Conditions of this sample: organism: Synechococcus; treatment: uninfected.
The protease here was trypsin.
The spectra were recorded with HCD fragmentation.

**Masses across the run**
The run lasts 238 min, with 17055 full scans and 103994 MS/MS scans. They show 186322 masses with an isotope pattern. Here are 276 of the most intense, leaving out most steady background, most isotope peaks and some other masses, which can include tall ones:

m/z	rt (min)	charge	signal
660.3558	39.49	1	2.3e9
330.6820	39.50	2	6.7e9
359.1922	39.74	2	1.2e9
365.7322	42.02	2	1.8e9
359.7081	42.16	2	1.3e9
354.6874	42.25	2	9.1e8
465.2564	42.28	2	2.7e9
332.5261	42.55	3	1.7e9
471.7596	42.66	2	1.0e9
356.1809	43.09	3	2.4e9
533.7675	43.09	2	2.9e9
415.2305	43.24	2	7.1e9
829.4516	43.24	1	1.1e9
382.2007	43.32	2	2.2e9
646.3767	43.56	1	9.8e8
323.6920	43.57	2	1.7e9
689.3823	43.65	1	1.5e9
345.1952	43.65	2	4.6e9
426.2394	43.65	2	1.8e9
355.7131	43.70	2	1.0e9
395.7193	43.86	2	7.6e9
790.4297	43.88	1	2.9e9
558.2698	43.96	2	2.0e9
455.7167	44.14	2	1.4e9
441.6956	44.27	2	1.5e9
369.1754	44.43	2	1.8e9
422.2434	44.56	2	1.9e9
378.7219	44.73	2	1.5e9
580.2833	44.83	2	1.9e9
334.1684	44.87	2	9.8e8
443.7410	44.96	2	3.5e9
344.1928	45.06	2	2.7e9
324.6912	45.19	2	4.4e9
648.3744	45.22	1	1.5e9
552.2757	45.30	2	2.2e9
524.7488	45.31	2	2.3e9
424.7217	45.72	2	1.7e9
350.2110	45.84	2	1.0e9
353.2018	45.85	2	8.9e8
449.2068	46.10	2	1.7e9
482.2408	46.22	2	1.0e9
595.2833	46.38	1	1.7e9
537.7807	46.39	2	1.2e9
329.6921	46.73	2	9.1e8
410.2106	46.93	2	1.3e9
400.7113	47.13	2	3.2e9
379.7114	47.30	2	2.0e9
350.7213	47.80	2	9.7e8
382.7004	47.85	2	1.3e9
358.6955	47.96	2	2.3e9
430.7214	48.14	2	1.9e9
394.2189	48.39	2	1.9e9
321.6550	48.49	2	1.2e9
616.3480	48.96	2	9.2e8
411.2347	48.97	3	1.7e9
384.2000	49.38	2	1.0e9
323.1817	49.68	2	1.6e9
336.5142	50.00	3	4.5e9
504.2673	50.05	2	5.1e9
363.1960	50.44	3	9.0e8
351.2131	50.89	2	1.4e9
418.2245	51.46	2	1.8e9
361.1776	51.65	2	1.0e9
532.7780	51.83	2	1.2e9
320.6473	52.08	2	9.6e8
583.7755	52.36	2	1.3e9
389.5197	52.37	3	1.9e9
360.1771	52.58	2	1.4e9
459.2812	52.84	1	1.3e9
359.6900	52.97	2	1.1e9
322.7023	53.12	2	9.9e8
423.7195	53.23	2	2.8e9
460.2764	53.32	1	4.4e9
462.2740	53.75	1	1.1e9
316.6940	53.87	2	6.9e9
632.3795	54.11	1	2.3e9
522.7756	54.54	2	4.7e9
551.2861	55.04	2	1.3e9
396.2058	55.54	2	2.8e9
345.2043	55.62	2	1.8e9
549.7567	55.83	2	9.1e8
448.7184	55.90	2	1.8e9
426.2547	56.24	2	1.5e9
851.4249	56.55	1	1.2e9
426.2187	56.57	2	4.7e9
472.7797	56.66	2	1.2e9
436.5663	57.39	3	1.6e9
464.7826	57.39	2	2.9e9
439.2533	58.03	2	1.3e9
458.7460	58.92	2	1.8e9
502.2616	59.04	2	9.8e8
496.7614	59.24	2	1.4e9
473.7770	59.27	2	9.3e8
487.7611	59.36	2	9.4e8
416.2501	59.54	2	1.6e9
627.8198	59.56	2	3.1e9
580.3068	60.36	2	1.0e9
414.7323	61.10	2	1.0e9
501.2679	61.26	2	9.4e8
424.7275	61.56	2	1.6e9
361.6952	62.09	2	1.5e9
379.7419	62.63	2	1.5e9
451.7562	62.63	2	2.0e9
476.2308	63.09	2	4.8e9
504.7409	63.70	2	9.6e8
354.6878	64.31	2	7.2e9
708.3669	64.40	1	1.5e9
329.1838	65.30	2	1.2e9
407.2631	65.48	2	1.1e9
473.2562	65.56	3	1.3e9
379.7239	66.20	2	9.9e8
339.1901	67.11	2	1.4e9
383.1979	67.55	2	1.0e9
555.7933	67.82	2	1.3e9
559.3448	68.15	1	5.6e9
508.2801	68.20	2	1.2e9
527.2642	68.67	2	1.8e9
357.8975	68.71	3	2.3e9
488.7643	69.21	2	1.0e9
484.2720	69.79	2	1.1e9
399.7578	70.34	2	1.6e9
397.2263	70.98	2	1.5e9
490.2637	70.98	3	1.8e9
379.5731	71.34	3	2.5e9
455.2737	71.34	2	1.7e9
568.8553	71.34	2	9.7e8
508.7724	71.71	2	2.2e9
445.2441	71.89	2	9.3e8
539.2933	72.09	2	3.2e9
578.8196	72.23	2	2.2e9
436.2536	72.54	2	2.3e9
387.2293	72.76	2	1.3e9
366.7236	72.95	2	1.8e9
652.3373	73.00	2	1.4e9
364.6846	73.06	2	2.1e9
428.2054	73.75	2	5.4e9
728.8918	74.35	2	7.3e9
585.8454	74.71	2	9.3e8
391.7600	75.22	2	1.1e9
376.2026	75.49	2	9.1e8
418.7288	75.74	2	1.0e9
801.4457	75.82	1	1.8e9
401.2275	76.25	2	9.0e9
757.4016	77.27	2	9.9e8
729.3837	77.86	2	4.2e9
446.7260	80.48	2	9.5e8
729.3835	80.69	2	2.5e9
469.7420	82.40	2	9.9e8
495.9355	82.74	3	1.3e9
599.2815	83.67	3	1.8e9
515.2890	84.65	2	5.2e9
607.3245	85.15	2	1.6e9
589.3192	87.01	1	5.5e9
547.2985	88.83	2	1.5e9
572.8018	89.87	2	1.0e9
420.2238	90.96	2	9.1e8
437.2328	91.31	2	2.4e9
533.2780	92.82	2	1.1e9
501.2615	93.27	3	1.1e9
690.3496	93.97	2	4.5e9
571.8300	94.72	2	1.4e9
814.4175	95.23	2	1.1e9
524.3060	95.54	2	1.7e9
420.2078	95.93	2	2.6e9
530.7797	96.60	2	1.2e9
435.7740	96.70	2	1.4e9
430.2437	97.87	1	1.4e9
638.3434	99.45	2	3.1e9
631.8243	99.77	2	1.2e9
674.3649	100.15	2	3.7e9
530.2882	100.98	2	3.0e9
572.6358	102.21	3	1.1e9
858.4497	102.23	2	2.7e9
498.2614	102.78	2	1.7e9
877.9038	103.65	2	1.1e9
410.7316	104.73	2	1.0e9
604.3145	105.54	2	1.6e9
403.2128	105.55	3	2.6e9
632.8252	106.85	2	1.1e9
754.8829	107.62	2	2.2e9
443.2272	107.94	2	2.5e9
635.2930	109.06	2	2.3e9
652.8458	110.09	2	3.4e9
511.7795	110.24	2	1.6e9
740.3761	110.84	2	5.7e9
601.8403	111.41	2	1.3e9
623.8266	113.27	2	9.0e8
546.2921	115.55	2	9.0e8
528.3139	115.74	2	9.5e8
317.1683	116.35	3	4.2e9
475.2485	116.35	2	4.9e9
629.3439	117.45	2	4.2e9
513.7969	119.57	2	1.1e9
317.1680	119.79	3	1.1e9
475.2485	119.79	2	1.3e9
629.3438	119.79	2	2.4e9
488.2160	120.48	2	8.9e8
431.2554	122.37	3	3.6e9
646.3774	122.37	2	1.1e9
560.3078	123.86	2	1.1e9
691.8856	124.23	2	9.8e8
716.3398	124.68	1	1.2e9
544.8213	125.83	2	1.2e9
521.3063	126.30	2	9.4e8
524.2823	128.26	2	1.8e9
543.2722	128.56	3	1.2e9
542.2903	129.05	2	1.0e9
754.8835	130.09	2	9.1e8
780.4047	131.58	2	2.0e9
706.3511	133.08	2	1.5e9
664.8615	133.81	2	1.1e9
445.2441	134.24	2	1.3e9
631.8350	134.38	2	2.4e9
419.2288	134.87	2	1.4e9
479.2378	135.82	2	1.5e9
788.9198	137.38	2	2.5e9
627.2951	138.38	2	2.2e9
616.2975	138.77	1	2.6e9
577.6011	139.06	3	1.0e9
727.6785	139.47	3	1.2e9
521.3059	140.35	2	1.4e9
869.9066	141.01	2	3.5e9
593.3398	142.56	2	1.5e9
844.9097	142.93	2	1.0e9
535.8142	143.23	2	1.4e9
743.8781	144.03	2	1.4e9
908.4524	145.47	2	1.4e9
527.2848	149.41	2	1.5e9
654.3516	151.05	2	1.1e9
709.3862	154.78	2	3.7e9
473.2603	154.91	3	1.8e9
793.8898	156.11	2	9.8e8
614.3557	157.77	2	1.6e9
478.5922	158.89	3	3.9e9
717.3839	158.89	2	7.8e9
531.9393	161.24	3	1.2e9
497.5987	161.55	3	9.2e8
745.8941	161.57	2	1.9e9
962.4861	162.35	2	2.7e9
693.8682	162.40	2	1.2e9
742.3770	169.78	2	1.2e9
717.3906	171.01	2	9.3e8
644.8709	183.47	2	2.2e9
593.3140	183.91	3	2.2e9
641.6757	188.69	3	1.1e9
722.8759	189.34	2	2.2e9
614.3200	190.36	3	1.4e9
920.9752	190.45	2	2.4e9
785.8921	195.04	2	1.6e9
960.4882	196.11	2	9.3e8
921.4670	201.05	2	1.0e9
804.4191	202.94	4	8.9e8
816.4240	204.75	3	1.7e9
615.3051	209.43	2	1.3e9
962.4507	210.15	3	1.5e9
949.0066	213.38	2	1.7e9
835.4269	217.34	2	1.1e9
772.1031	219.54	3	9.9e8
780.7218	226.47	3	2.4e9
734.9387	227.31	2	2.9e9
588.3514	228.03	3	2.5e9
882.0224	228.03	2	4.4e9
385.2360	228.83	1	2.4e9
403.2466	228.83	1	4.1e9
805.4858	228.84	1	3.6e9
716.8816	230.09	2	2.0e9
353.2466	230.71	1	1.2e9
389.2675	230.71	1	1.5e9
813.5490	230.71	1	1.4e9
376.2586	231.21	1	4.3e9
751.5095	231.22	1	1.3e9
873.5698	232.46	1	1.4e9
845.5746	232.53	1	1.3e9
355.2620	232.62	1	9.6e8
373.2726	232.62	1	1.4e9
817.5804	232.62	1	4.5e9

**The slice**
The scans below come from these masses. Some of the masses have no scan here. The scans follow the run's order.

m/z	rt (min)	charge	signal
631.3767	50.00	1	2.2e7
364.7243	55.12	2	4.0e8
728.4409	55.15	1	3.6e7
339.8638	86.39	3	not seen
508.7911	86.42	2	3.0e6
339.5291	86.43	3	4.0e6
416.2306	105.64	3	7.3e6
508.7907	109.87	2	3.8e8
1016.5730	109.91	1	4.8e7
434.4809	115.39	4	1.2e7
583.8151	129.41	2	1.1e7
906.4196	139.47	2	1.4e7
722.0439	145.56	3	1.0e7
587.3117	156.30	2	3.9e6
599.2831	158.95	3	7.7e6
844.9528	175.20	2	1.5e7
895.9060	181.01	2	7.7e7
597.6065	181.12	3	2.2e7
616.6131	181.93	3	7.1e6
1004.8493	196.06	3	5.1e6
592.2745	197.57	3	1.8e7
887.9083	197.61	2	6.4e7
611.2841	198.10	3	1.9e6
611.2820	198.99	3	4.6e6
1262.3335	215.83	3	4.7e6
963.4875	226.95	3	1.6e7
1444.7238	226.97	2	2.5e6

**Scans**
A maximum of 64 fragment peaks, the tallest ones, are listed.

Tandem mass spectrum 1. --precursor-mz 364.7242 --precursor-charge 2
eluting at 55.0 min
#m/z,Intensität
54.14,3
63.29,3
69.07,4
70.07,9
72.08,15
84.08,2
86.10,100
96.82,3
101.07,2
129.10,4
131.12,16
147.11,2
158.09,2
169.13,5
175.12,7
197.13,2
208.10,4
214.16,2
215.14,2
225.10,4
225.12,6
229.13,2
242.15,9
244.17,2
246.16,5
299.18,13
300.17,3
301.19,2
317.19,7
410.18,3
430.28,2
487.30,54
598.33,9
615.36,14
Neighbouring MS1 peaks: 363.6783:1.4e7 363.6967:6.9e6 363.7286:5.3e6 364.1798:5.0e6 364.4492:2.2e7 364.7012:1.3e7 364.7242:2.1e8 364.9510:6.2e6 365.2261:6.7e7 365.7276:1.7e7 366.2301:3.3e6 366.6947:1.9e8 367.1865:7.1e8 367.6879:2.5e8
What each peak is: immonium L/I 86.10 | immonium Q 101.07 | y1-NH3+ 158.09 | y1+ 175.12 | a2+ 214.16 | b2-NH3+ 225.12 | y2-NH3+ 229.13 | b2+ 242.15 | y2+ 246.16 | y3-NH3+ 300.17 | y3+ 317.19 | y4+ 430.28 | y5+ 487.30 | y6-NH3+ 598.33 | y6+ 615.36
Matches:
1. IQGLAAR: 90%
2. LQGLAAR: 10%
These differ only by I and L, which have the same mass.

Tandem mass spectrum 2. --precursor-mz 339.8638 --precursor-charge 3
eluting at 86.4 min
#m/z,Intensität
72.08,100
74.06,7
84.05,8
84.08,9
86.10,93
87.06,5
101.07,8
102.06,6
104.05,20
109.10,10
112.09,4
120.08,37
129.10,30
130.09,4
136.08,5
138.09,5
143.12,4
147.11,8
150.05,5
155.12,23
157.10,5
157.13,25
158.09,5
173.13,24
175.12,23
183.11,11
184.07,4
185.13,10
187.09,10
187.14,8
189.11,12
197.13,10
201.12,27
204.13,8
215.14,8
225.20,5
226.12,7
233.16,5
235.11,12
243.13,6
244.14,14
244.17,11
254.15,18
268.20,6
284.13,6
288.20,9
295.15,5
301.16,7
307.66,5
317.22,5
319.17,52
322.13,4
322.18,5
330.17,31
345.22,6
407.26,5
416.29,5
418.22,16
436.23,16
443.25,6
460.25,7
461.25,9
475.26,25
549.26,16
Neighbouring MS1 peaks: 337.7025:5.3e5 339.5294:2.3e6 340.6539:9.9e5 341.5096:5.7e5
What each peak is: immonium V 72.08 | immonium E-H2O 84.05 | immonium L/I 86.10 | immonium E 102.06 | immonium R-NH3 112.09 | int VG-CO 129.10 | int VG 157.10 | y1-NH3+ 158.09 | a2+ 173.13 | y1+ 175.12 | b2-H2O+ 183.11 | b2+ 201.12 | int LE-CO 215.14 | int LE 243.13 | y2-H2O+ 244.14 | y3-H2O+ 301.16 | y3+ 319.17 | b3+ 330.17 | b4+ 443.25 | y5+ 475.26
Matches:
1. SLEIVGVGSR with an M+1 precursor: 99%

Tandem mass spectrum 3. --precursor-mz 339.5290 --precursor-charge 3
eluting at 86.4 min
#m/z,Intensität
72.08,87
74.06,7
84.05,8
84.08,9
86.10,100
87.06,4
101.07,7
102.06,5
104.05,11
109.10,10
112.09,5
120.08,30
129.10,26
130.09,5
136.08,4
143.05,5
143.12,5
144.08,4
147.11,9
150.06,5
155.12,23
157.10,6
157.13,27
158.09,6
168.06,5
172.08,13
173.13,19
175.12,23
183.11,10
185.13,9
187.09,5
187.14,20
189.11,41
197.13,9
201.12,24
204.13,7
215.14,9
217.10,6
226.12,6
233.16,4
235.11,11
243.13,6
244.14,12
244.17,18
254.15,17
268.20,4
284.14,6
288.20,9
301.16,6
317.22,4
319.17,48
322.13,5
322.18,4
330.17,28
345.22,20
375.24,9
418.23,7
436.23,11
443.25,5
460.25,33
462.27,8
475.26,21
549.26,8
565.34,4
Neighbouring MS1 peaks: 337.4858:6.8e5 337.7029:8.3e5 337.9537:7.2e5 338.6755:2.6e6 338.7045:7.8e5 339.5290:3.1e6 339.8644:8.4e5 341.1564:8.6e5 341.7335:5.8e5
What each peak is: immonium V 72.08 | immonium E-H2O 84.05 | immonium L/I 86.10 | immonium E 102.06 | immonium R-NH3 112.09 | int VG-CO 129.10 | int VG 157.10 | y1-NH3+ 158.09 | a2+ 173.13 | y1+ 175.12 | b2-H2O+ 183.11 | b2+ 201.12 | int LE-CO 215.14 | int LE 243.13 | y2-H2O+ 244.14 | y3-H2O+ 301.16 | y3+ 319.17 | b3+ 330.17 | b4+ 443.25 | y5+ 475.26
Matches:
1. SLEIVGVGSR: 99%

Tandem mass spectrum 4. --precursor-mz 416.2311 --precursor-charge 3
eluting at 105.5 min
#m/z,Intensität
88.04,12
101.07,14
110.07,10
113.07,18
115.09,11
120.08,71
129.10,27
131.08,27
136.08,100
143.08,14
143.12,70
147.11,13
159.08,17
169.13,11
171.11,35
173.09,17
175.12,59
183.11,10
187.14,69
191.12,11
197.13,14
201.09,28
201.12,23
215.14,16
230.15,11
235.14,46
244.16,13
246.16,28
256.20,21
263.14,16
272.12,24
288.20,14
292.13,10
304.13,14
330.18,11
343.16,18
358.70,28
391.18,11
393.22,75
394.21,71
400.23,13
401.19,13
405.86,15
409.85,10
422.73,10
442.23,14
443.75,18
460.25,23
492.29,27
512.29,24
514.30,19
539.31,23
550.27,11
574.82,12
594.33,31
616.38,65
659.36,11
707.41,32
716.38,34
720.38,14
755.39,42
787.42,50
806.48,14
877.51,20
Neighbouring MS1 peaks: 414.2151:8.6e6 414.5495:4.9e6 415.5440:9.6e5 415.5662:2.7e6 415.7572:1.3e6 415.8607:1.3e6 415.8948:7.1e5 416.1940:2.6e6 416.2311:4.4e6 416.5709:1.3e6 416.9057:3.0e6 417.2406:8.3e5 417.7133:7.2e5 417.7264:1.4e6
What each peak is: immonium D 88.04 | immonium F 120.08 | y1+ 175.12 | y2+ 246.16 | y3+ 393.22 | y4+ 492.29 | b7+ 755.39
Matches:
1. KPVVDTDVFAR: 99%
Probably co-isolated: VAAEAVLSMTKK, charge 3, m/z 416.57; its peaks: y1+ 147.11 | b2+ 171.11 | b5+ 442.23 | y5+ 594.33 | y6+ 707.41 | y7+ 806.48 | y8+ 877.51

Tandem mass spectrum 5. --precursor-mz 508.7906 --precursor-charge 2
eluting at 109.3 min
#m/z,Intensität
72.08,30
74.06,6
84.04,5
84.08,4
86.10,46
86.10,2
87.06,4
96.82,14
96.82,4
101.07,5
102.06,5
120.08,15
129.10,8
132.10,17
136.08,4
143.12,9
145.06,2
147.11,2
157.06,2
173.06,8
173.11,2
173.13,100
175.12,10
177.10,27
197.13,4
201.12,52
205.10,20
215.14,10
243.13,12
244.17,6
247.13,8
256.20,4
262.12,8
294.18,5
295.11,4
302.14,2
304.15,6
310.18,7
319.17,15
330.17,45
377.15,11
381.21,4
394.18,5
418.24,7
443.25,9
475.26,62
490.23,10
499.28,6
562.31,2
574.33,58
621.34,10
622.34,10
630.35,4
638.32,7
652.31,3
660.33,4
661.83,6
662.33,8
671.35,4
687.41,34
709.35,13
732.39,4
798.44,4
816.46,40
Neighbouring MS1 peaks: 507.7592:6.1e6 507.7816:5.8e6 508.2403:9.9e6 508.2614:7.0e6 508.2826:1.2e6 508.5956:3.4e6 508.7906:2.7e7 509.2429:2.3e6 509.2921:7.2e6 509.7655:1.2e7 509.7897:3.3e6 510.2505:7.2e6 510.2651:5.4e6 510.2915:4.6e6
Same neutral mass as scan 3, in a different charge state, but 23 min later. The peaks in common include that scan's b2+, b3+, b4+, y1+, y3+ and y5+.
What each peak is: immonium V 72.08 | immonium E-H2O 84.04 | immonium L/I 86.10 | immonium E 102.06 | int GS 145.06 | a2+ 173.13 | y1+ 175.12 | b2+ 201.12 | int LE-CO 215.14 | int LE 243.13 | y3-NH3+ 302.14 | y3+ 319.17 | b3+ 330.17 | y4+ 418.24 | b4+ 443.25 | y5+ 475.26 | y6+ 574.33 | y7+ 687.41 | y8-H2O+ 798.44 | y8+ 816.46
Matches:
1. SLEIVGVGSR: 99%

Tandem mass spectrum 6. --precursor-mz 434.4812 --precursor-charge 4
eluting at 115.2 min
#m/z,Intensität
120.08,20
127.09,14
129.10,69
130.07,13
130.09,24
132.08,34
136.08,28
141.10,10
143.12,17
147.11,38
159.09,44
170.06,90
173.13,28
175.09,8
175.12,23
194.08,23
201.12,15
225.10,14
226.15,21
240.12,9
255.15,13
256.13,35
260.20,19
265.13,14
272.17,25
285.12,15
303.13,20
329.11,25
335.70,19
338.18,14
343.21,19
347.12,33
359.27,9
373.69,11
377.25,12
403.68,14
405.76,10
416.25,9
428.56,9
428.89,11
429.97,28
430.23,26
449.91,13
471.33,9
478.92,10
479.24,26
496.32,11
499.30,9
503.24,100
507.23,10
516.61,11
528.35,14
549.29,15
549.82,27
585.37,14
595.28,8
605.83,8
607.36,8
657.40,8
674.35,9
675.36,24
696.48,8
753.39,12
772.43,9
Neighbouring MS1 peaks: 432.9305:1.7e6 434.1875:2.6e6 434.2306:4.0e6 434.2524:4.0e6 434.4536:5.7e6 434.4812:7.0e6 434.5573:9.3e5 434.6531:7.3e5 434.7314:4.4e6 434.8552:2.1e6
What each peak is: y1-H2O+ 129.10 | y1-NH3+ 130.09 | y1+ 147.11 | immonium W 159.09 | y2+ 260.20 | a2+ 272.17 | int LSH 338.18 | y3+ 359.27 | prec-NH3++++ 429.97 | prec-NH3++++ iso1 430.23 | y11+++ 449.91 | y12+++ 478.92 | y4+ 496.32 | y13+++ 516.61 | y9++ 549.29 | y10++ 605.83 | y5-NH3+ 607.36 | y11++ 674.35
Matches:
1. WLSHLSEQEQHVLK with an M+1 precursor: 99%

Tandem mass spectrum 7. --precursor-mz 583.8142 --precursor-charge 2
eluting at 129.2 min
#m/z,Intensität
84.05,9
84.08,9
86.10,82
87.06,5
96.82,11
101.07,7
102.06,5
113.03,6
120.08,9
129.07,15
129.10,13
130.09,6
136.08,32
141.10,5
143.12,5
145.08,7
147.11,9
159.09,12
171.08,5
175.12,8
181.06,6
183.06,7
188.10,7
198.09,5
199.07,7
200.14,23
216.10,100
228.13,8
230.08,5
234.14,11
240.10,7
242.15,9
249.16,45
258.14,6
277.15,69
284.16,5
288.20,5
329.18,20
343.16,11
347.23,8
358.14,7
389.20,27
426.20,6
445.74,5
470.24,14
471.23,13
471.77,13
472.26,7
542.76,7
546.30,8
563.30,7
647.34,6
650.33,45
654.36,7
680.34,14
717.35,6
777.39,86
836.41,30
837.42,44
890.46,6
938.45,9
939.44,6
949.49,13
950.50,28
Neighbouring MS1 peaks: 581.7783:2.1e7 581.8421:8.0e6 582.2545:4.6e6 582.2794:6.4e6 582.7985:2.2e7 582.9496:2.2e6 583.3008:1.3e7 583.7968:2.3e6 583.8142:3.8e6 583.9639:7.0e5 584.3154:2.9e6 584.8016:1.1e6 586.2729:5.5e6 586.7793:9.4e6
What each peak is: immonium K-NH3 84.08 | immonium L/I 86.10 | immonium F 120.08 | y1-H2O+ 129.10 | y1-NH3+ 130.09 | immonium Y 136.08 | y1+ 147.11 | a2+ 249.16 | b2+ 277.15 | y9++ 389.20 | y10++ 445.74 | y8+ 680.34 | y9+ 777.39 | y10+ 890.46
Matches:
1. YLIPGGSGGAFK: 65%
Probably co-isolated: TNLWSSELSK, charge 2, m/z 582.80; its peaks: b2+ 216.10 | y2+ 234.14 | b3+ 329.18 | y3+ 347.23 | y5+ 563.30 | y6+ 650.33 | y7+ 836.41 | y8+ 949.49

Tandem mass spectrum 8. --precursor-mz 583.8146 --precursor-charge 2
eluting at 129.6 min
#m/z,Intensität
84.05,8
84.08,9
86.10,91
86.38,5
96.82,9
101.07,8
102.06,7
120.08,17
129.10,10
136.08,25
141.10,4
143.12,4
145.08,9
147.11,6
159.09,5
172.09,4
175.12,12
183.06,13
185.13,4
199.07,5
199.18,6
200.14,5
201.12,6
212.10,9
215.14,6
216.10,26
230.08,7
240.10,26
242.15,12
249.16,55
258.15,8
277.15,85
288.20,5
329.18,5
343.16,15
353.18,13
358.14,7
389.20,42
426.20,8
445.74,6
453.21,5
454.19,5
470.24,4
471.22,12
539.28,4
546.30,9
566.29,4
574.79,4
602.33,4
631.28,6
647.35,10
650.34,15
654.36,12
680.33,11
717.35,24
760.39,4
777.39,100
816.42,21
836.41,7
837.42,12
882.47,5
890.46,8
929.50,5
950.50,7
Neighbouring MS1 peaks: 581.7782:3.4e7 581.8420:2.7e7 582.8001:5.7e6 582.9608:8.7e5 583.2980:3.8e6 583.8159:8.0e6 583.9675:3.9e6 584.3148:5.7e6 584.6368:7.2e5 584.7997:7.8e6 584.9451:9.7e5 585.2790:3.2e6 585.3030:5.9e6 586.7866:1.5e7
What each peak is: immonium K-NH3 84.08 | immonium L/I 86.10 | immonium F 120.08 | y1-H2O+ 129.10 | immonium Y 136.08 | y1+ 147.11 | int PGG 212.10 | a2+ 249.16 | b2+ 277.15 | y9++ 389.20 | y10++ 445.74 | y6+ 566.29 | y8+ 680.33 | y9+ 777.39
Matches:
1. YLIPGGSGGAFK: 75%

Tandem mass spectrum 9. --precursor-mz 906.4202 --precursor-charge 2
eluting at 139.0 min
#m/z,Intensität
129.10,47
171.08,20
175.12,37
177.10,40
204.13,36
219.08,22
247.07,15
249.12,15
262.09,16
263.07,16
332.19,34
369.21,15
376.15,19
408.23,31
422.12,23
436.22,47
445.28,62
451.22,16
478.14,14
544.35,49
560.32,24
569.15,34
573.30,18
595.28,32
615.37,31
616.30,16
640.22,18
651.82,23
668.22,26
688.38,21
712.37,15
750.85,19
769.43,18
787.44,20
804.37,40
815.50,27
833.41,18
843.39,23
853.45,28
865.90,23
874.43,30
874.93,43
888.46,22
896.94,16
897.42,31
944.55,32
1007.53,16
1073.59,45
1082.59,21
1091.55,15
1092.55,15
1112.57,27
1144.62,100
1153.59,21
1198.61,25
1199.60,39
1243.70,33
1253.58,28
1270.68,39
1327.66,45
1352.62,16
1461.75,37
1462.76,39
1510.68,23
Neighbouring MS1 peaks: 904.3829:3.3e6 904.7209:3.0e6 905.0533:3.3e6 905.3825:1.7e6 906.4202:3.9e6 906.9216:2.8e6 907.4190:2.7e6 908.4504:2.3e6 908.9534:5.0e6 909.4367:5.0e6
What each peak is: y1-H2O+ 129.10 | y2+ 204.13 | b2+ 262.09 | y3+ 332.19 | b3+ 422.12 | y4+ 445.28 | y5+ 544.35 | b4+ 569.15 | a5+ 640.22 | b5+ 668.22 | y8+ 815.50 | prec-CH4SO++ 874.43 | prec-CH4SO++ iso1 874.93 | prec-H2O++ 897.42 | y9+ 944.55 | y10+ 1073.59 | y11+ 1144.62 | y12+ 1243.70
Matches:
1. C[Carbamidomethyl]TC[Carbamidomethyl]M[Oxidation]VAEESAIVLQGK: 99%

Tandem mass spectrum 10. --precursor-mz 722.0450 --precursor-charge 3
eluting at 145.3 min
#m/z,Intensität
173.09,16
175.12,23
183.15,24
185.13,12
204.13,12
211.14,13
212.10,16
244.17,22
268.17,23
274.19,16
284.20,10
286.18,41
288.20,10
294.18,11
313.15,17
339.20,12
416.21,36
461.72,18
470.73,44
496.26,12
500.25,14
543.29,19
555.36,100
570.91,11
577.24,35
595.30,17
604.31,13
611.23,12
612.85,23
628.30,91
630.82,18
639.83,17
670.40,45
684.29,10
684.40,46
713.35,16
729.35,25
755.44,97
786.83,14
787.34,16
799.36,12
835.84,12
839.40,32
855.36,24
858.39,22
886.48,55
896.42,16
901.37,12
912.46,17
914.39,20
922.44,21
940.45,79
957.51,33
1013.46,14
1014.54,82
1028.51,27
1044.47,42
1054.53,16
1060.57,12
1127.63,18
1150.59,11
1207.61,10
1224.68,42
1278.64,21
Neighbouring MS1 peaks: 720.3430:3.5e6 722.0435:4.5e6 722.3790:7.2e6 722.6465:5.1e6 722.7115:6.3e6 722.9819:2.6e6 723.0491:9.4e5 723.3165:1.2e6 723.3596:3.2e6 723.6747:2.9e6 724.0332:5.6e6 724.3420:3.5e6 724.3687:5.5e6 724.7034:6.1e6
What each peak is: y1+ 175.12 | int PL-CO 183.15 | int PL 211.14 | int PN 212.10 | int PLG 268.17 | int AVI 284.20 | y2+ 288.20 | int PNT 313.15 | int PLGA 339.20 | b8-H2O++ 461.72 | b8++ 470.73 | b4+ 500.25 | y5+ 555.36 | b11-H2O++ 595.30 | b11++ 604.31 | y12++ 612.85 | b5+ 628.30 | b12-H2O++ 630.82 | b12++ 639.83 | y6+ 684.40 | y7+ 755.44 | b7+ 839.40 | y8+ 886.48 | a8+ 912.46 | b8-H2O+ 922.44 | b8+ 940.45 | y9+ 957.51 | y10+ 1014.54 | y11+ 1127.63 | b10+ 1150.59 | b11+ 1207.61 | y12+ 1224.68 | b12+ 1278.64
Matches:
1. RVDEQPNTPLGAMAEPAVIR: 99%

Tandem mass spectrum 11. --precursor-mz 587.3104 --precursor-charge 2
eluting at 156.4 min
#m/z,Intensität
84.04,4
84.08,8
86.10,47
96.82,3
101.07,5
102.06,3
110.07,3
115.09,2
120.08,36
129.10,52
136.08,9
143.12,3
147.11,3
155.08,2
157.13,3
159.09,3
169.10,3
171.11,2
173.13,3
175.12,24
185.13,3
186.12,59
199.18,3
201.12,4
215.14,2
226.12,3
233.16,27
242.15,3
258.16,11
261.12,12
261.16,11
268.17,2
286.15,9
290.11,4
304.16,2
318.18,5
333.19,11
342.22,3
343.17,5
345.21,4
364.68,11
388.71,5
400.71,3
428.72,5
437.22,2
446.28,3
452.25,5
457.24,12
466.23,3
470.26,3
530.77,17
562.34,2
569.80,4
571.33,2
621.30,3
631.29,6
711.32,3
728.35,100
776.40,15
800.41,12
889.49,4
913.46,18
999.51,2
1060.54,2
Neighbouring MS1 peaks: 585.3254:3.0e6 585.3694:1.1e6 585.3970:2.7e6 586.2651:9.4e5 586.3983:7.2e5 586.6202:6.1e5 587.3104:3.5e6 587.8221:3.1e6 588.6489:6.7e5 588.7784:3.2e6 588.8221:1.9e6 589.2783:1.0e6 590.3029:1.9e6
What each peak is: immonium K-NH3 84.08 | immonium L/I 86.10 | immonium H 110.07 | immonium F 120.08 | int PG 155.08 | y1+ 175.12 | int GK 186.12 | a2+ 233.16 | b2+ 261.16 | b3+ 318.18 | int FGK 333.19 | y6++ 364.68 | y7++ 428.72 | y3+ 437.22 | b4+ 446.28 | y8++ 457.24 | y9++ 530.77 | y5+ 631.29 | y6-NH3+ 711.32 | y6+ 728.35 | y8+ 913.46 | b9+ 999.51 | y9+ 1060.54
Matches:
1. LFGKPGHFDR: 99%

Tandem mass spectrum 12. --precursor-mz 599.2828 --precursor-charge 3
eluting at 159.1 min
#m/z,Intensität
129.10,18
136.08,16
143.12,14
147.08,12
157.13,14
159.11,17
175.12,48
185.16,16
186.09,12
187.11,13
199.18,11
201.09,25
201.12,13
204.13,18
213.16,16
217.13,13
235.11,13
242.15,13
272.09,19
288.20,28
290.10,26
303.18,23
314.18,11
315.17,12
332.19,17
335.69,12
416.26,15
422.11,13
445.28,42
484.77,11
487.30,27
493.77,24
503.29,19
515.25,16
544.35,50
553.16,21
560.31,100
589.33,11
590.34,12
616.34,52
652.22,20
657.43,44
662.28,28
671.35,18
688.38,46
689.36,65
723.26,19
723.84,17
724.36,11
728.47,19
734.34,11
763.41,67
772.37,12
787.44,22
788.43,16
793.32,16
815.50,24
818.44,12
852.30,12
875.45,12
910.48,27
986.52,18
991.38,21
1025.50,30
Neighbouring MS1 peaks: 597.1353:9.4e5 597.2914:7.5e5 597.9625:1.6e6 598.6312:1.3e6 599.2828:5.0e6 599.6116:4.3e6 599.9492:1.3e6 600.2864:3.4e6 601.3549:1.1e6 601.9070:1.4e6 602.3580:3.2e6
Compared with scan 9, this peptide measures about 16.00 Da lighter. Shared peaks include scan 9's b3+, y2+, y3+, y4+, y5+ and y8+. Shifted by that mass: that scan's b4+ to 553.16, b5+ to 652.22.
What each peak is: y1-H2O+ 129.10 | y2-NH3+ 187.11 | y2+ 204.13 | y3-H2O+ 314.18 | y3-NH3+ 315.17 | y3+ 332.19 | b3+ 422.11 | y4+ 445.28 | y5+ 544.35 | b4+ 553.16 | b5+ 652.22 | y6+ 657.43 | b6+ 723.26 | y7+ 728.47 | y8+ 815.50 | b7+ 852.30
Matches:
1. C[Carbamidomethyl]TC[Carbamidomethyl]MVAEESAIVLQGK: 99%

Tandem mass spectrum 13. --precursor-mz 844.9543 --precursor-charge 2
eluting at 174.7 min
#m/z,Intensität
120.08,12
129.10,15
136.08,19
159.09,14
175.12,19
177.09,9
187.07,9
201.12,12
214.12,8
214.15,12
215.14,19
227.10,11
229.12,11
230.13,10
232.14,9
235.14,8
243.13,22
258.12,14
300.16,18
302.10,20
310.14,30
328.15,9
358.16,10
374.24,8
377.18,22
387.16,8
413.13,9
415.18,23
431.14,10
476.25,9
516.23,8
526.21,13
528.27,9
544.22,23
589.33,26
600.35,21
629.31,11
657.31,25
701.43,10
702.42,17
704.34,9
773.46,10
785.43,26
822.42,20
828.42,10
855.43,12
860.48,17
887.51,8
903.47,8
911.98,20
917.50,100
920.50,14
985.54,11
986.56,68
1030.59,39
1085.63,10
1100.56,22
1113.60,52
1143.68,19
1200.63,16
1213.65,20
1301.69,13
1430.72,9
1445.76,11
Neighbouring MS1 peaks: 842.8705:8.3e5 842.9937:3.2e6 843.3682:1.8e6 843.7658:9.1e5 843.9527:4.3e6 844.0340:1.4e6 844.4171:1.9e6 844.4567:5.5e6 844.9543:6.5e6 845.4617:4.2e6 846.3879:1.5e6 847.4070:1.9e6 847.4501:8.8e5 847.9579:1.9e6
What each peak is: immonium Y 136.08 | y1+ 175.12 | y2+ 232.14 | a2+ 235.14 | b3+ 377.18 | b4+ 476.25 | b5+ 589.33 | y6+ 600.35 | y8+ 785.43 | y10+ 985.54 | y11+ 1100.56 | y12+ 1213.65
Matches:
1. YVNVLDSIGQPALSGR: 99%
Probably co-isolated: IEDGELIGSALGSAGGLK, charge 2, m/z 843.95; its peaks: b2+ 243.13 | b3+ 358.16 | y4+ 374.24 | b4+ 415.18 | b5+ 544.22 | b6+ 657.31 | y8+ 702.42 | y10+ 860.48 | y11+ 917.50 | y12+ 1030.59 | y13+ 1143.68

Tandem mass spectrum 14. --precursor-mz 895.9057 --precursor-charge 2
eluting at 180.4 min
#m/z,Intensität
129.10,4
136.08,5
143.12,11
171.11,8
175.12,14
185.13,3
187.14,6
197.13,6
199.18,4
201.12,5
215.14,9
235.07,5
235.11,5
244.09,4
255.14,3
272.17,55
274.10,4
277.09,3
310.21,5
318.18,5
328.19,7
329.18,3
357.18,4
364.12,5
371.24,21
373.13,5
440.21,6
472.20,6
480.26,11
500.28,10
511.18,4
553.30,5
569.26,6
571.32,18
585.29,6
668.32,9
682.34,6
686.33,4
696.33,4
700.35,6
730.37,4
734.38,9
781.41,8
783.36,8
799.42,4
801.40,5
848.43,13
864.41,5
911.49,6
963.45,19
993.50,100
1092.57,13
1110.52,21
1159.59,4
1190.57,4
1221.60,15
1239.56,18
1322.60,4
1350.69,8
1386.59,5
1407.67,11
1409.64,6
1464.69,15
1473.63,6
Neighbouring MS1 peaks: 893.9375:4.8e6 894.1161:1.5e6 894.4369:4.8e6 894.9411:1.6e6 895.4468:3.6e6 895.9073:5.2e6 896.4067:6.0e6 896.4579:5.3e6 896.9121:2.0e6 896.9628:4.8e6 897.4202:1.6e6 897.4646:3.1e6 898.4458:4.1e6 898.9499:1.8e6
What each peak is: immonium Y 136.08 | a2+ 143.12 | b2+ 171.11 | y1+ 175.12 | y2-NH3+ 255.14 | y2+ 272.17 | b3+ 318.18 | int SM[Oxidation]E 364.12 | y3+ 371.24 | y4+ 500.28 | int FSM[Oxidation]E 511.18 | y5+ 571.32 | y6+ 734.38 | y7+ 848.43 | y8+ 963.45 | y9+ 1110.52 | y10+ 1239.56 | y11-CH4SO+ 1322.60 | y11+ 1386.59 | y12-CH4SO+ 1409.64 | y12+ 1473.63
Matches:
1. GIFSM[Oxidation]EFDNYAEVPR: 99%
Probably co-isolated: LTIGGEEVPLSTDGTFR, charge 2, m/z 896.46; its peaks: b2+ 215.14 | y4+ 480.26 | y6+ 696.33 | b7+ 700.35 | y7+ 783.36 | b8+ 799.42 | y9+ 993.50 | y10+ 1092.57 | y11+ 1221.60 | y13+ 1407.67 | y14+ 1464.69

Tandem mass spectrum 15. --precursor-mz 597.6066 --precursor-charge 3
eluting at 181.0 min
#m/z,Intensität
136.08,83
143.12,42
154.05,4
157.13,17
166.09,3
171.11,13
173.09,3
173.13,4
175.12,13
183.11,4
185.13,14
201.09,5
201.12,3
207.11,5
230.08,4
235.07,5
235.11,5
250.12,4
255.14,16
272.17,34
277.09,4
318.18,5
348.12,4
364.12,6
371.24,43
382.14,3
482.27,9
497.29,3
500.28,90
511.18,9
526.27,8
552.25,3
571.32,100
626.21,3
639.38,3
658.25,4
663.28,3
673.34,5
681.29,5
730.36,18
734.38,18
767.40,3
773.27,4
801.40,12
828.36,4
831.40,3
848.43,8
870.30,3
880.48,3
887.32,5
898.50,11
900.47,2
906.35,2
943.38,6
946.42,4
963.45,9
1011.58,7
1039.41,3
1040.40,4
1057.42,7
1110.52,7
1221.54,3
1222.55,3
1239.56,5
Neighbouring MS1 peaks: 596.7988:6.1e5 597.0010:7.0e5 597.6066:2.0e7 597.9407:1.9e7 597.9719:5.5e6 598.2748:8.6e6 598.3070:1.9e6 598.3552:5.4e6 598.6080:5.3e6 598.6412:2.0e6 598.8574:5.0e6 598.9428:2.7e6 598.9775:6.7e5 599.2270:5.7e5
The same neutral mass as scan 14, at another charge. Recurring here: that scan's y3+, y4+, y5+, y6+, y7+, y8+, y9+ and y10+.
What each peak is: immonium Y 136.08 | a2+ 143.12 | b2+ 171.11 | int AE-CO 173.09 | y1+ 175.12 | int AE 201.09 | int FS-CO 207.11 | int DN 230.08 | int SM[Oxidation] 235.07 | int FS 235.11 | y2-NH3+ 255.14 | y2+ 272.17 | int M[Oxidation]E 277.09 | b3+ 318.18 | int SM[Oxidation]E 364.12 | y3+ 371.24 | int FSM[Oxidation] 382.14 | y4-H2O+ 482.27 | y4+ 500.28 | int FSM[Oxidation]E 511.18 | b5+ 552.25 | y5+ 571.32 | b6-H2O+ 663.28 | b6+ 681.29 | y6+ 734.38 | b7+ 828.36 | y7-NH3+ 831.40 | y7+ 848.43 | b8+ 943.38 | y8-NH3+ 946.42 | y8+ 963.45 | b9-H2O+ 1039.41 | b9-NH3+ 1040.40 | b9+ 1057.42 | y9+ 1110.52 | y10-H2O+ 1221.54 | y10-NH3+ 1222.55 | y10+ 1239.56
Matches:
1. GIFSM[Oxidation]EFDNYAEVPR: 99%

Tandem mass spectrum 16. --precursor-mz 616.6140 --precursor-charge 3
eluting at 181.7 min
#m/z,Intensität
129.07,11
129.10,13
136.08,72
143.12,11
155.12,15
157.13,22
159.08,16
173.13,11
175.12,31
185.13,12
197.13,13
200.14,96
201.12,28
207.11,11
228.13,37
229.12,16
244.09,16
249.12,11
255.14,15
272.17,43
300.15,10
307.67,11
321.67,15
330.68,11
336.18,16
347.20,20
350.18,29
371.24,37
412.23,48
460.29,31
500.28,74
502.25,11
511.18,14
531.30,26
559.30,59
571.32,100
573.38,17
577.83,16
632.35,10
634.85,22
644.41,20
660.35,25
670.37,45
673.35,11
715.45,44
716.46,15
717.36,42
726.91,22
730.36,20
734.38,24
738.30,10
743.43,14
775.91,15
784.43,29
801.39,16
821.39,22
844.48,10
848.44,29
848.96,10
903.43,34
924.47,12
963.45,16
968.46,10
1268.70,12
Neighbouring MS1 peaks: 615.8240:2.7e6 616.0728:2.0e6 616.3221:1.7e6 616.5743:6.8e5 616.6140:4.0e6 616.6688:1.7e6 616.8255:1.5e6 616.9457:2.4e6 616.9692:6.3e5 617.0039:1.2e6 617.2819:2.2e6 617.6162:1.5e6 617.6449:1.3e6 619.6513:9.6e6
Relative to scan 15, the neutral mass is about 57.02 Da heavier. Shared peaks include that scan's y1+, y2+, y3+, y4+, y5+, y6+ and y8+. Moved by the same mass: scan 15's b2+ to 228.13.
What each peak is: immonium Y 136.08 | y1+ 175.12 | int VP 197.13 | a2+ 200.14 | int EV-CO 201.12 | b2+ 228.13 | int EV 229.12 | y2-NH3+ 255.14 | y2+ 272.17 | int AEV 300.15 | a3+ 347.20 | y3+ 371.24 | y4+ 500.28 | int FSM[Oxidation]E 511.18 | y5+ 571.32 | y6-NH3+ 717.36 | y6+ 734.38 | y8+ 963.45
Matches:
1. [Carbamidomethyl]-GIFSM[Oxidation]EFDNYAEVPR: 70%

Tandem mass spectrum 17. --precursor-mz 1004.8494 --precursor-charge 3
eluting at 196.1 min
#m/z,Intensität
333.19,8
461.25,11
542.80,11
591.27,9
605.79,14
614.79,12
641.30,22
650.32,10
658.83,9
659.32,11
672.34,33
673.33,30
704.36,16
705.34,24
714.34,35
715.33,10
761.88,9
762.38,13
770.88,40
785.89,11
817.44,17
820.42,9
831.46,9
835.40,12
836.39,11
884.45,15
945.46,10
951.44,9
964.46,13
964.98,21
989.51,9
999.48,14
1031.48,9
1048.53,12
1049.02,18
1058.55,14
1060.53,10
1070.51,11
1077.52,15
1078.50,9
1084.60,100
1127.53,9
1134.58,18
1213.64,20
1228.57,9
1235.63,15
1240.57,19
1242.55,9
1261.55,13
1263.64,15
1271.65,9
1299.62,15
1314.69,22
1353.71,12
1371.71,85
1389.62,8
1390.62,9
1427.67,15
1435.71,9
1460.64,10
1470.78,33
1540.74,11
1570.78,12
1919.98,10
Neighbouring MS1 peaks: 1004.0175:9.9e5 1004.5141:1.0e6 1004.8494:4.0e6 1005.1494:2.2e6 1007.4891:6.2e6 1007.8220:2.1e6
What each peak is: y3+ 333.19 | y10++ 542.80 | y5+ 591.27 | b12-H2O++ 605.79 | b12++ 614.79 | b13-H2O++ 641.30 | b13++ 650.32 | y6+ 704.36 | b14-H2O++ 705.34 | b6+ 714.34 | b15-H2O++ 761.88 | b15-H2O++ iso1 762.38 | b15++ 770.88 | y7+ 817.44 | b16++ 820.42 | b8+ 884.45 | b9+ 999.48 | b10+ 1070.51 | y10+ 1084.60 | b11+ 1127.53 | y11+ 1213.64 | b12+ 1228.57 | b13+ 1299.62 | y12+ 1314.69 | y13-H2O+ 1353.71 | y13+ 1371.71 | b14+ 1427.67 | y14+ 1470.78
Matches:
1. TTERPEAVDAGTAQLVGTEPAVILEEASR with an M+2 precursor: 99%

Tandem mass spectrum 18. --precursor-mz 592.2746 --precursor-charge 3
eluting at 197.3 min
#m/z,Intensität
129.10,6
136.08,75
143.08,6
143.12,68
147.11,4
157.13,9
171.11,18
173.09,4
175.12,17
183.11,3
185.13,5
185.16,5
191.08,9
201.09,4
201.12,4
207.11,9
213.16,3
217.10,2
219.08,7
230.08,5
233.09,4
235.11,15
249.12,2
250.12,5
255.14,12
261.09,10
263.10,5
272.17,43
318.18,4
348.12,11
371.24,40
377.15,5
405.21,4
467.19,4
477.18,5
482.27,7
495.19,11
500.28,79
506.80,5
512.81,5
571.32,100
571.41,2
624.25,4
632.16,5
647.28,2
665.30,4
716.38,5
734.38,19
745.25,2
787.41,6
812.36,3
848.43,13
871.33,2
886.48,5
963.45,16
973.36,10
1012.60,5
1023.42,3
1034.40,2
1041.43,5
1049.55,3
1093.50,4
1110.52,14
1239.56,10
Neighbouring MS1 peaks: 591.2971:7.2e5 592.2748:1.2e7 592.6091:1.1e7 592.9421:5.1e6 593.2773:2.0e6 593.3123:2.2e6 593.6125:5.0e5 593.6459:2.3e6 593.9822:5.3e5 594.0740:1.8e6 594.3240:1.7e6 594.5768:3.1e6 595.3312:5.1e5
Relative to scan 14, this peptide measures about 15.99 Da lighter. Recurring here: scan 14's y3+, y4+, y5+, y6+, y7+, y8+, y9+ and y10+.
What each peak is: immonium Y 136.08 | a2+ 143.12 | b2+ 171.11 | int AE-CO 173.09 | y1+ 175.12 | int SM-CO 191.08 | int AE 201.09 | int FS-CO 207.11 | int FS-H2O 217.10 | int SM 219.08 | int DN 230.08 | int ME-CO 233.09 | int FS 235.11 | y2-NH3+ 255.14 | int ME 261.09 | int FD 263.10 | y2+ 272.17 | b3+ 318.18 | y3+ 371.24 | int FDN 377.15 | b4+ 405.21 | y4-H2O+ 482.27 | int FSME 495.19 | y4+ 500.28 | y5+ 571.32 | b6-H2O+ 647.28 | b6+ 665.30 | y6+ 734.38 | b7+ 812.36 | y7+ 848.43 | y8+ 963.45 | b9-H2O+ 1023.42 | b9+ 1041.43 | y9-NH3+ 1093.50 | y9+ 1110.52 | y10+ 1239.56
Matches:
1. GIFSMEFDNYAEVPR: 99%

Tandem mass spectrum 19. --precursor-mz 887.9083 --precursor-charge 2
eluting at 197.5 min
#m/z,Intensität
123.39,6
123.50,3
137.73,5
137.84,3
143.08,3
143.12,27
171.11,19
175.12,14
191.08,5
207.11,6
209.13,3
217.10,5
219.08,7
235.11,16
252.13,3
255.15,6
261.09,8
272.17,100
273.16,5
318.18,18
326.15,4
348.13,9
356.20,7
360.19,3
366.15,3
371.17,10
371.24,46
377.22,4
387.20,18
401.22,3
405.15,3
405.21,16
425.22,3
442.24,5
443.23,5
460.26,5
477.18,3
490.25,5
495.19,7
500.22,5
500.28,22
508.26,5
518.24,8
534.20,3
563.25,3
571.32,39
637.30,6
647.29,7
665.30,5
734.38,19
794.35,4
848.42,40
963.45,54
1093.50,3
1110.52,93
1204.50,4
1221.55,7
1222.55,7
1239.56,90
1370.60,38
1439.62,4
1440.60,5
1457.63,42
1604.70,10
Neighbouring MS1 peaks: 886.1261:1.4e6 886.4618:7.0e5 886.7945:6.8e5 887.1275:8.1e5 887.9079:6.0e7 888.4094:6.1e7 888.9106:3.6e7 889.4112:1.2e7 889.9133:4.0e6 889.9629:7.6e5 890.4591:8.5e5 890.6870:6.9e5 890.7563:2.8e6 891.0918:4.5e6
Same neutral mass as scan 18, at another charge and at about the same time. Shared peaks include scan 18's y3+, y4+, y5+, y6+, y7+, y8+, y9+ and y10+.
What each peak is: a2+ 143.12 | b2+ 171.11 | y1+ 175.12 | int SM-CO 191.08 | int FS-CO 207.11 | int FS-H2O 217.10 | int SM 219.08 | int FS 235.11 | y2-NH3+ 255.15 | int ME 261.09 | y2+ 272.17 | b3+ 318.18 | int FSM 366.15 | y3+ 371.24 | a4+ 377.22 | b4-H2O+ 387.20 | b4+ 405.21 | int FSME 495.19 | y4+ 500.28 | b5-H2O+ 518.24 | y5+ 571.32 | a6+ 637.30 | b6-H2O+ 647.29 | b6+ 665.30 | y6+ 734.38 | b7-H2O+ 794.35 | y7+ 848.42 | y8+ 963.45 | y9-NH3+ 1093.50 | y9+ 1110.52 | b10+ 1204.50 | y10-H2O+ 1221.55 | y10-NH3+ 1222.55 | y10+ 1239.56 | y11+ 1370.60 | y12-H2O+ 1439.62 | y12-NH3+ 1440.60 | y12+ 1457.63 | y13+ 1604.70
Matches:
1. GIFSMEFDNYAEVPR: 99%

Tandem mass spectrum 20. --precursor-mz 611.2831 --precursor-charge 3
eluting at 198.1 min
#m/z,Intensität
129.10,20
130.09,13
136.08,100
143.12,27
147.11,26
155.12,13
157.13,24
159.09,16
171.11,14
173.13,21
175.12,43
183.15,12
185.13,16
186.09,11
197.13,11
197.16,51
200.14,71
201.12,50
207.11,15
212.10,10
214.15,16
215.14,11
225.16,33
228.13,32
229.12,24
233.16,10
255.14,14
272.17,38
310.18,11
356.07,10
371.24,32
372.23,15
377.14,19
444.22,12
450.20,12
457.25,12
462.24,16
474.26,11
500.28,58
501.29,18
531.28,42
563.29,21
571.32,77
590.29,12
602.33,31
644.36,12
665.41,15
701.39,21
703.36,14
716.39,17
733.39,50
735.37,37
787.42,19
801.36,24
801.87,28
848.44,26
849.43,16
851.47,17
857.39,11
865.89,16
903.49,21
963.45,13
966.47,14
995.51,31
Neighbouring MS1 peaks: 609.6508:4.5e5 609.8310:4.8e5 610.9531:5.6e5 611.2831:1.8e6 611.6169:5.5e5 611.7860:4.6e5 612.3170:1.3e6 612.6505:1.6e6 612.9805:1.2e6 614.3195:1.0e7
Relative to scan 19, this peptide measures about 57.03 Da heavier. Shared peaks include that scan's y1+, y2+, y3+, y4+, y5+ and y8+. Moved by the same mass: that scan's b2+ to 228.13, b4+ to 462.24.
What each peak is: immonium Y 136.08 | y1+ 175.12 | a2+ 200.14 | b2+ 228.13 | y2-NH3+ 255.14 | y2+ 272.17 | y3+ 371.24 | int FDN 377.14 | b4-H2O+ 444.22 | b4+ 462.24 | y4+ 500.28 | y5+ 571.32 | y8+ 963.45
Matches:
1. [Carbamidomethyl]-GIFSMEFDNYAEVPR: 70%

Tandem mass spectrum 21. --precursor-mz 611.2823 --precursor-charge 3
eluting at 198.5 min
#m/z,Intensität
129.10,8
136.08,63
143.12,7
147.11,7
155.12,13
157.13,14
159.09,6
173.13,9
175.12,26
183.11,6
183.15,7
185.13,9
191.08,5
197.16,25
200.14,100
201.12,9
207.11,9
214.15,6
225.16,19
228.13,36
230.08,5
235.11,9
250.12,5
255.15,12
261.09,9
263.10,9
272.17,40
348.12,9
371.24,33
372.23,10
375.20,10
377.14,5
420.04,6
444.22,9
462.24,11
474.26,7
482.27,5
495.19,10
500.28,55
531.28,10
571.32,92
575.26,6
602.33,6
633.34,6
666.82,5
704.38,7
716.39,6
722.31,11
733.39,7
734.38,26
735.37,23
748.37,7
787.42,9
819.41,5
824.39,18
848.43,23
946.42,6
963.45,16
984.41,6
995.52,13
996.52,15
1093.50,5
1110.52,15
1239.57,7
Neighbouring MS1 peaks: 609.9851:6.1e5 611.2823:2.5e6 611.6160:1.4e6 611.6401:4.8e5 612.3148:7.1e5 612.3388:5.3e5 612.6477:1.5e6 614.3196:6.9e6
Against scan 19, this peptide measures about 57.02 Da heavier. Shared peaks include that scan's y3+, y4+, y5+, y6+, y7+, y8+, y9+ and y10+. Moved by the same mass: scan 19's b2+ to 228.13, b3+ to 375.20, b4+ to 462.24, b6+ to 722.31.
What each peak is: immonium Y 136.08 | y1+ 175.12 | a2+ 200.14 | int FS-CO 207.11 | b2+ 228.13 | int DN 230.08 | int FS 235.11 | y2-NH3+ 255.15 | int ME 261.09 | int FD 263.10 | y2+ 272.17 | int SME 348.12 | y3+ 371.24 | b3+ 375.20 | int FDN 377.14 | b4-H2O+ 444.22 | b4+ 462.24 | y4-H2O+ 482.27 | int FSME 495.19 | y4+ 500.28 | y5+ 571.32 | b5-H2O+ 575.26 | b6+ 722.31 | y6+ 734.38 | y7+ 848.43 | y8-NH3+ 946.42 | y8+ 963.45 | b8+ 984.41 | y9-NH3+ 1093.50 | y9+ 1110.52 | y10+ 1239.57
Matches:
1. [Carbamidomethyl]-GIFSMEFDNYAEVPR: 70%

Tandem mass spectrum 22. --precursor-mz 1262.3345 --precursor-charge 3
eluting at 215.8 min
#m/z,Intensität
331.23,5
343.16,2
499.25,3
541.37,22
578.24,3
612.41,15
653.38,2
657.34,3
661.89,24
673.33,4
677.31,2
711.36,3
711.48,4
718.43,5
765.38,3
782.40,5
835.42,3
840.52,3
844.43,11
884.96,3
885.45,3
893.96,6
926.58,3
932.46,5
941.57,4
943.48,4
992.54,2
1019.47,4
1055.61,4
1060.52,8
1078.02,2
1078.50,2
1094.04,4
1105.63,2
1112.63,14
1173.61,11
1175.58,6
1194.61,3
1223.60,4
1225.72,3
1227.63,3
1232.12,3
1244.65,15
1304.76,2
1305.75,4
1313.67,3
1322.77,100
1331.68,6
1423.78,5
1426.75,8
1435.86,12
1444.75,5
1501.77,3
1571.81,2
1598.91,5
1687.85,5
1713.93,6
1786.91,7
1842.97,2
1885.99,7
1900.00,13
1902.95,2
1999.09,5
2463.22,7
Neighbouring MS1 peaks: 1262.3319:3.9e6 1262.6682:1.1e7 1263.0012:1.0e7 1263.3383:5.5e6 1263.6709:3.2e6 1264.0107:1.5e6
What each peak is: y3+ 331.23 | int GGEV 343.16 | b5-H2O+ 499.25 | y5+ 541.37 | y6+ 612.41 | y13-NH3++ 653.38 | b12-H2O++ 657.34 | y13++ 661.89 | y7+ 711.48 | y14++ 718.43 | b16-H2O++ 835.42 | y8+ 840.52 | b16++ 844.43 | b17-H2O++ 884.96 | b17-NH3++ 885.45 | b17++ 893.96 | b8+ 932.46 | y9+ 941.57 | y10+ 1055.61 | b9+ 1060.52 | b21++ 1094.04 | y11+ 1112.63 | b10+ 1173.61 | b22++ 1175.58 | b23-NH3++ 1223.60 | y12+ 1225.72 | b11-NH3+ 1227.63 | b23++ 1232.12 | b11+ 1244.65 | y13-H2O+ 1304.76 | y13-NH3+ 1305.75 | b12-H2O+ 1313.67 | y13+ 1322.77 | b12+ 1331.68 | b13-H2O+ 1426.75 | y14+ 1435.86 | b13+ 1444.75 | b14+ 1501.77 | y15+ 1598.91 | b16+ 1687.85 | y16+ 1713.93 | b17+ 1786.91 | y17+ 1842.97 | b18+ 1885.99 | y18+ 1900.00 | y19+ 1999.09 | b23+ 2463.22
Matches:
1. TSNTITK[Carbamidomethyl]EQLASLGGEVVGEDYLPLGNTEVAPIIAK: 50%
2. TSNTITKE[Carbamidomethyl]QLASLGGEVVGEDYLPLGNTEVAPIIAK: 20%
Positional isomers that this scan does not fully resolve.

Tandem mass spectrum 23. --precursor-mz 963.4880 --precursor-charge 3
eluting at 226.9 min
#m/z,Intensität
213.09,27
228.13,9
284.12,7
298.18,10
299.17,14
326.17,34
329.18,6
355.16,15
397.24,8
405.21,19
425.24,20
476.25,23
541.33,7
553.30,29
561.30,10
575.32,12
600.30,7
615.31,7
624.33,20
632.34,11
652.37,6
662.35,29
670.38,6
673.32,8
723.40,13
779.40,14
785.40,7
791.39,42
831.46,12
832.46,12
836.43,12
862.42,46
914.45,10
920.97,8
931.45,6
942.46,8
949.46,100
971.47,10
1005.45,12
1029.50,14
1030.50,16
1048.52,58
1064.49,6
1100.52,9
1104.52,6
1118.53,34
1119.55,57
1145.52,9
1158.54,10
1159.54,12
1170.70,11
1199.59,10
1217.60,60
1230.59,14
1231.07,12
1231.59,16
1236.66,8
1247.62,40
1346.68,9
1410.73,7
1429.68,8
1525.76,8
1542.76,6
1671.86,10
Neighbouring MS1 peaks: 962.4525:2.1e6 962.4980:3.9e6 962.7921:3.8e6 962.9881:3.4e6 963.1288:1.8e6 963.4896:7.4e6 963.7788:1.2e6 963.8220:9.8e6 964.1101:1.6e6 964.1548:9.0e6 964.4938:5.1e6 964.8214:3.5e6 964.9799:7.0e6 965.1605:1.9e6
What each peak is: int PD 213.09 | int VQ 228.13 | int VQA 299.17 | int PDL 326.17 | int SQL 329.18 | y3+ 405.21 | int VPDL 425.24 | y4+ 476.25 | b5+ 541.33 | int PDLVQ 553.30 | y5+ 575.32 | y12-H2O++ 615.31 | int PDLVQA 624.33 | b6-H2O+ 652.37 | y6+ 662.35 | b6+ 670.38 | b7+ 785.40 | y7+ 791.39 | y16++ 836.43 | y8+ 862.42 | b8+ 914.45 | y9-H2O+ 931.45 | y9+ 949.46 | b9+ 971.47 | y10+ 1048.52 | b10-H2O+ 1100.52 | b10+ 1118.53 | y11+ 1119.55 | b11-H2O+ 1199.59 | b11+ 1217.60 | y12-NH3+ 1230.59 | y12-NH3+ iso1 1231.59 | y12+ 1247.62 | y13+ 1346.68 | b13+ 1429.68 | b14+ 1542.76 | y16+ 1671.86
Matches:
1. IVSQLEDEGFVPDLVQAVSAESVATER: 99%

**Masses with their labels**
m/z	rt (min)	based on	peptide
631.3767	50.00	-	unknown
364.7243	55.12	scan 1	IQGLAAR
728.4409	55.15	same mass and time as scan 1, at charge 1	IQGLAAR
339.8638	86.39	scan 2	SLEIVGVGSR with an M+1 precursor
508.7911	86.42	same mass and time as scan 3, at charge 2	SLEIVGVGSR
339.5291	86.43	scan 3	SLEIVGVGSR
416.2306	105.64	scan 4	KPVVDTDVFAR
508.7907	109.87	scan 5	SLEIVGVGSR
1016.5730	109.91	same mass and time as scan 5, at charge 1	SLEIVGVGSR
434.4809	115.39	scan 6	WLSHLSEQEQHVLK with an M+1 precursor
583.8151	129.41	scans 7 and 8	YLIPGGSGGAFK (uncertain)
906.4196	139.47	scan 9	C[Carbamidomethyl]TC[Carbamidomethyl]M[Oxidation]VAEESAIVLQGK
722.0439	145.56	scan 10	RVDEQPNTPLGAMAEPAVIR
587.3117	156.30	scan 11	LFGKPGHFDR
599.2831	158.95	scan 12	C[Carbamidomethyl]TC[Carbamidomethyl]MVAEESAIVLQGK
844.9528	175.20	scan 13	YVNVLDSIGQPALSGR
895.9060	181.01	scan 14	GIFSM[Oxidation]EFDNYAEVPR
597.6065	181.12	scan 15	GIFSM[Oxidation]EFDNYAEVPR
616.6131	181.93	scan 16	[Carbamidomethyl]-GIFSM[Oxidation]EFDNYAEVPR (uncertain)
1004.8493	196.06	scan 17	TTERPEAVDAGTAQLVGTEPAVILEEASR with an M+2 precursor
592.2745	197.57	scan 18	GIFSMEFDNYAEVPR
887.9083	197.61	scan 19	GIFSMEFDNYAEVPR
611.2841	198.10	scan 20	[Carbamidomethyl]-GIFSMEFDNYAEVPR (uncertain)
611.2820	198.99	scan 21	[Carbamidomethyl]-GIFSMEFDNYAEVPR (uncertain)
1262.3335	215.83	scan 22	TSNTITK[Carbamidomethyl]EQLASLGGEVVGEDYLPLGNTEVAPIIAK (uncertain)
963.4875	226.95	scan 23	IVSQLEDEGFVPDLVQAVSAESVATER
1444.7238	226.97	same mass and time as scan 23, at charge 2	IVSQLEDEGFVPDLVQAVSAESVATER